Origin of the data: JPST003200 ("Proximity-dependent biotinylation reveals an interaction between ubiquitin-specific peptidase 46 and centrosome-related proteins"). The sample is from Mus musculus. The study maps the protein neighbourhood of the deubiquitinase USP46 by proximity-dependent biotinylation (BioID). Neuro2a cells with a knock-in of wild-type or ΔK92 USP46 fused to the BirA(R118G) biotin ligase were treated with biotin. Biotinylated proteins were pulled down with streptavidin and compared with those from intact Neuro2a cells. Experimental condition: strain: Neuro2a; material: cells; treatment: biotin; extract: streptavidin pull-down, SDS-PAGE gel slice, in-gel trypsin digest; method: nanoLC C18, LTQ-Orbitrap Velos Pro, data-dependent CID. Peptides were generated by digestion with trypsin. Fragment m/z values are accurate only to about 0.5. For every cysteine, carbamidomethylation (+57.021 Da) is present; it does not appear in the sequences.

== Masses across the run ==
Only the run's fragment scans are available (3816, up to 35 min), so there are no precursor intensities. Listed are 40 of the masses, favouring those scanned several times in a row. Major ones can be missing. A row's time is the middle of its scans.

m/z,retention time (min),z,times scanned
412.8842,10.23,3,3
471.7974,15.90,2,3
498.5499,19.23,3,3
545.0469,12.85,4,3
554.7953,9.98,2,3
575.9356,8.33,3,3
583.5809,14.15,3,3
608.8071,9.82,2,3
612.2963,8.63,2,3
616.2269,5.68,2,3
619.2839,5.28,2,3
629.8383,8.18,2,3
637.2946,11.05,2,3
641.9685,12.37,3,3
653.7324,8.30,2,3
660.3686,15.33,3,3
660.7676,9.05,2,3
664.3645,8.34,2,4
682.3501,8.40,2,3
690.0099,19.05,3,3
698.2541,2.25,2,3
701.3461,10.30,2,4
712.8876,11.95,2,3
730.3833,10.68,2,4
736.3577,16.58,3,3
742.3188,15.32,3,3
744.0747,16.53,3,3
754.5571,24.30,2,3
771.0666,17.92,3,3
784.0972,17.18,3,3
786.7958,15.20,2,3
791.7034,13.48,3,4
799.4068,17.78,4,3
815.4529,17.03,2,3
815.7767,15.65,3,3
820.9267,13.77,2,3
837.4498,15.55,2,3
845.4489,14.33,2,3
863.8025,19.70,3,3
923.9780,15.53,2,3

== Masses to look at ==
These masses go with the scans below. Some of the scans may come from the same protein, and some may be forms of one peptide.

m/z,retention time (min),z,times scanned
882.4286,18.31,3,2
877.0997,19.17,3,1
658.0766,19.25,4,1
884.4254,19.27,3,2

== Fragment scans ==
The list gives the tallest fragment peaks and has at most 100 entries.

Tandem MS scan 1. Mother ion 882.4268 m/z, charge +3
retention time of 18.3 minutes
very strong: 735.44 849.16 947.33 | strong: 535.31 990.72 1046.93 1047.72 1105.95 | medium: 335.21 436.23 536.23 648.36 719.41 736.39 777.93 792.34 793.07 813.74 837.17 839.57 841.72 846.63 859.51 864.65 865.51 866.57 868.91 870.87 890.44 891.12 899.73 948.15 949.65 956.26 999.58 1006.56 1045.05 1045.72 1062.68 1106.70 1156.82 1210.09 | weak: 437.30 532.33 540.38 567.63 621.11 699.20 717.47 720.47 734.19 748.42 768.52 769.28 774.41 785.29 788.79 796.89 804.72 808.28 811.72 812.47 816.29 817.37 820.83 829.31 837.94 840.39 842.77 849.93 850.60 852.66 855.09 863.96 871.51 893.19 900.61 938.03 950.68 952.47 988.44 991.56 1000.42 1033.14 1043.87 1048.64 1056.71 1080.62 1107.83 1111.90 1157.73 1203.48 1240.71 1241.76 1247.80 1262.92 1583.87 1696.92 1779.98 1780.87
Top candidate: GSGM(+15.99)IAGESSLAYDEVITISLVTCR
Confidence: 90%
Other candidates: n/a
Protein: Acetyl-CoA carboxylase 1 (Acaca, Q5SWU9)
Explained peaks:
y2	335.21
y3	436.23
y3 isotope	437.30
y4	535.31
y4 isotope	536.23
y5	648.36
y6-H2O	717.47
b8	719.41
b8 isotope	720.47
y6	735.44
y6 isotope	736.39
b16++	792.34
b17++	849.16
b18-H2O++	890.44
b18++	899.73
b19-H2O++	947.33
y8	949.65
y8 isotope	950.68
b19++	956.26
b11-H2O	988.44
b20-H2O++	990.72
b20++	999.58
b11	1006.56
b21-H2O++	1046.93
y9	1062.68
b22++	1105.95
b13	1240.71
b13 isotope	1241.76
b16	1583.87
b17	1696.92

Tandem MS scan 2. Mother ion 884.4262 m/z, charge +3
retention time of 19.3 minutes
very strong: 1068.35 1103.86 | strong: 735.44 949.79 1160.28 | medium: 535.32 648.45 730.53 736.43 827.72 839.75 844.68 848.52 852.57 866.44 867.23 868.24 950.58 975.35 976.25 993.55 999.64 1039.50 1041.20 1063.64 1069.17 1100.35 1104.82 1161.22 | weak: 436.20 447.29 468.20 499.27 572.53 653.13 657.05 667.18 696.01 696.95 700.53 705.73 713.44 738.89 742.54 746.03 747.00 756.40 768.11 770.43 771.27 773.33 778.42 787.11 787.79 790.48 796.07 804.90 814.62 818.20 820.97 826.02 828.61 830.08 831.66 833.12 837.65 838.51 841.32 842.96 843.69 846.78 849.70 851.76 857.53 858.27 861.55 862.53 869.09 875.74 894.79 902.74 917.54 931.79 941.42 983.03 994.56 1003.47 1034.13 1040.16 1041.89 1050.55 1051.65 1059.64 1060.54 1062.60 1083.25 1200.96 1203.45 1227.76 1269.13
Compared with scan 1, this peptide measures about 6.00 Da heavier. Shared peaks include that scan's y3, y4, y5, y6 and y9. Shifted by that mass, divided by the ion's charge: that scan's b18++ to 902.74.
Top candidate: GSGMIAGESSLAYDEVITISLVTCR with a sodium ion in place of a proton (+21.982 Da) (unlocalised)
Confidence: 90%
Other candidates: n/a
Protein: Acetyl-CoA carboxylase 1 (Acaca, Q5SWU9)
Explained peaks:
y3	436.20
b6-H2O	499.27
y4	535.32
y5	648.45
y6	735.44
y6 isotope	736.43
b9	790.48
y14++	831.66
y7	848.52
y7 isotope	849.70
b18++	902.74
y8 or b19-H2O++	949.79
y17++	975.35
b20-H2O++	993.55
y18++	1039.50
y9	1062.60
y19++	1068.35
y20++	1103.86
y21++	1160.28

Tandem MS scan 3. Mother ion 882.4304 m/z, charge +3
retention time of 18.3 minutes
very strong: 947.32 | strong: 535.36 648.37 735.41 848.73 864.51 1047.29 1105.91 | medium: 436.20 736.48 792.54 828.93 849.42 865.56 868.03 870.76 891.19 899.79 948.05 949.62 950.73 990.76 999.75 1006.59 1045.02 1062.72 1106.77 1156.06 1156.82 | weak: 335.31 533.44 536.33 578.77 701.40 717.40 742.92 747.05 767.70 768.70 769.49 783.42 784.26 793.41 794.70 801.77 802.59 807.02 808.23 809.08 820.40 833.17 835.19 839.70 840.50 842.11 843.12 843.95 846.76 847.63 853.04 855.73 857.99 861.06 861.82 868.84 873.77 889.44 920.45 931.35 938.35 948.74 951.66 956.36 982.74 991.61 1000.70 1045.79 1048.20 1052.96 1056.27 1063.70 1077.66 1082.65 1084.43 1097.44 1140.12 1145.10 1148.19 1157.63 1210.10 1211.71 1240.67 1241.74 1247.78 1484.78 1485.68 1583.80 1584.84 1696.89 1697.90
Same precursor as scan 1 and at about the same time. Shared peaks include that scan's b22++, y2, y3, y4, y5, y6, y8 and y9.
Top candidate: GSGM(+15.99)IAGESSLAYDEVITISLVTCR
Confidence: 99%
Other candidates: n/a
Protein: Acetyl-CoA carboxylase 1 (Acaca, Q5SWU9)
Explained peaks:
y2	335.31
y3	436.20
b6	533.44
y4	535.36
y4 isotope	536.33
y5	648.37
b8-H2O	701.40
y6-H2O	717.40
y6	735.41
y6 isotope	736.48
b15++	742.92
b16++	792.54
y7	848.73
y15-H2O++	868.03
b18++	899.79
b19-H2O++	947.32
y8	949.62
y8 isotope	950.73
b19++	956.36
b20-H2O++	990.76
b20++	999.75
b11	1006.59
b21-H2O++	1047.29
b21++	1056.27
y9	1062.72
y9 isotope	1063.70
b12	1077.66
b22++	1105.91
b23++	1156.06
b13	1240.67
b13 isotope	1241.74
b15	1484.78
b15 isotope	1485.68
b16	1583.80
b17	1696.89

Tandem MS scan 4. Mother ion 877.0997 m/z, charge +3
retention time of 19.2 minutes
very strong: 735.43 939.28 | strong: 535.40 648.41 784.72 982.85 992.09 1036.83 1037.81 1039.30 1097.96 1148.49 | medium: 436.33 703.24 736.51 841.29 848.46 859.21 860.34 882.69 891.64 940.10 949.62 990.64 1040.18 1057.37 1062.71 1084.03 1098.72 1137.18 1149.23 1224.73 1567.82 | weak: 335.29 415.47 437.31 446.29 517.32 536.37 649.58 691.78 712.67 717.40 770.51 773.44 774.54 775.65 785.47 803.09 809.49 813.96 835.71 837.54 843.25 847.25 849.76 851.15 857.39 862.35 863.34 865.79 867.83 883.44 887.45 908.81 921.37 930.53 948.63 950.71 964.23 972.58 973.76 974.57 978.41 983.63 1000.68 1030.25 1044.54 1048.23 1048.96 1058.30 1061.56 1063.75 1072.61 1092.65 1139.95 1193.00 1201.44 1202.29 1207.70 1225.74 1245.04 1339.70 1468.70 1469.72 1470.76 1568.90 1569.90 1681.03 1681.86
Relative to scan 1, this peptide measures about 15.98 Da lighter. Shared peaks include that scan's y2, y3, y4, y5, y6, y8 and y9. Shifted by that mass, divided by the ion's charge: scan 1's b11 to 990.64, b13 to 1224.73, b16 to 1567.82, b16++ to 784.72, b17++ to 841.29.
Top candidate: GSGMIAGESSLAYDEVITISLVTCR
Confidence: 99%
Other candidates: n/a
Protein: Acetyl-CoA carboxylase 1 (Acaca, Q5SWU9)
Explained peaks:
y2	335.29
y3	436.33
y3 isotope	437.31
b5	446.29
y4	535.40
y4 isotope	536.37
y5	648.41
y5 isotope	649.58
y12++ or b8	703.24
y6	735.43
y6 isotope	736.51
b16-H2O++	775.65
b16++	784.72
b17++	841.29
y7	848.46
b18-H2O++	882.69
b18++	891.64
b19-H2O++	939.28
y8	949.62
y8 isotope	950.71
y17++	964.23
b11-H2O	972.58
b20-H2O++	982.85
b11	990.64
b21-H2O++	1039.30
b21++ or y19-H2O++	1048.23
y19++	1057.37
b12	1061.56
y9	1062.71
y9 isotope	1063.75
y20++	1092.65
b22++	1097.96
b23++	1148.49
y21++	1149.23
b13	1224.73
b13 isotope	1225.74
b14	1339.70
b15	1468.70
b15 isotope	1469.72
b16	1567.82

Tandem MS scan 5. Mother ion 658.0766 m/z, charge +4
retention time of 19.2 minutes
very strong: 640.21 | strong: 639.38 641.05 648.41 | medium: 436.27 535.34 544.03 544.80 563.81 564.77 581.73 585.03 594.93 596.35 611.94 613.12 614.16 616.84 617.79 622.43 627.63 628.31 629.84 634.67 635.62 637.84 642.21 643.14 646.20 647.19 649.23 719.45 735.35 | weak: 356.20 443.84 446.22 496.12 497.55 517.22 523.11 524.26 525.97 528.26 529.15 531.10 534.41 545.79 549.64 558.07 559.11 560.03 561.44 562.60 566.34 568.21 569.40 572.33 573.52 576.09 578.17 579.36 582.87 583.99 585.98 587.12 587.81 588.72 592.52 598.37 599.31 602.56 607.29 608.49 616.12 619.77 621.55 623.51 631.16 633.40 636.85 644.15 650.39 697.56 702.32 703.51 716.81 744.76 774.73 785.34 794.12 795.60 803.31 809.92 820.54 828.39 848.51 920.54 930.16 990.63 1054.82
Same neutral mass as scan 4, in a different charge state and at about the same time. Shared peaks include that scan's b5, y3, y4, y5, y6 and y7.
Top candidate: GSGMIAGESSLAYDEVITISLVTCR
Confidence: 90%
Other candidates: n/a
Protein: Acetyl-CoA carboxylase 1 (Acaca, Q5SWU9)
Explained peaks:
y3	436.27
b5	446.22
y4	535.34
y5	648.41
y6	735.35
y14++	820.54
y7	848.51
y16++	920.54

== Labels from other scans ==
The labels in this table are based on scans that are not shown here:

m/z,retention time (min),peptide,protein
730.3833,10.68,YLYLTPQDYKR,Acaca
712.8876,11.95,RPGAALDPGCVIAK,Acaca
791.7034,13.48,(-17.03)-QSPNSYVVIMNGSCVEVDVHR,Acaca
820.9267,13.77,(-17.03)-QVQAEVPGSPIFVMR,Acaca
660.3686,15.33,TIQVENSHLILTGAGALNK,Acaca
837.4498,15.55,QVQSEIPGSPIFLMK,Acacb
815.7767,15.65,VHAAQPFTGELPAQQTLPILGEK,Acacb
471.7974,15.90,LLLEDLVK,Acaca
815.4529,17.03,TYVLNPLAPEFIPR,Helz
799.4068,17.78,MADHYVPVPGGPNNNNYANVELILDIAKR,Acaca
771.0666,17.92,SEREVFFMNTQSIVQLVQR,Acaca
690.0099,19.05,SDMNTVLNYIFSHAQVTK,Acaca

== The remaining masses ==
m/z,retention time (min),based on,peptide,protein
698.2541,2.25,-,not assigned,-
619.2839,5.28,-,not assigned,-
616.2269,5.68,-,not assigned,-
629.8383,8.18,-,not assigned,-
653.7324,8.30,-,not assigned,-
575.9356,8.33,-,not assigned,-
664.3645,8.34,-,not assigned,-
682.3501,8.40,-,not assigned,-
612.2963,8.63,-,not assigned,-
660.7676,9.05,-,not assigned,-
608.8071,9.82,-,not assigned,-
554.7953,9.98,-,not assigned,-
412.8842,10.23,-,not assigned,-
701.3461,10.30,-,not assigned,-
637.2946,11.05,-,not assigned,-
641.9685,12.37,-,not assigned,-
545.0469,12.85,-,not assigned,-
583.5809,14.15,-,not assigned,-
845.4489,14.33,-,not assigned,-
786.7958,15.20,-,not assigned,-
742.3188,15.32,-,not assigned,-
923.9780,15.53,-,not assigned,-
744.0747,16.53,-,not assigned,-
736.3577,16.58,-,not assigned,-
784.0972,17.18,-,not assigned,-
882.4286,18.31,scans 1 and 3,GSGM(+15.99)IAGESSLAYDEVITISLVTCR,Acaca
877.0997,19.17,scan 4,GSGMIAGESSLAYDEVITISLVTCR,Acaca
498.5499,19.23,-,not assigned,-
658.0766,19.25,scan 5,GSGMIAGESSLAYDEVITISLVTCR,Acaca
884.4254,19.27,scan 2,GSGMIAGESSLAYDEVITISLVTCR + a sodium ion in place of a proton (+21.982 Da) (site open),Acaca
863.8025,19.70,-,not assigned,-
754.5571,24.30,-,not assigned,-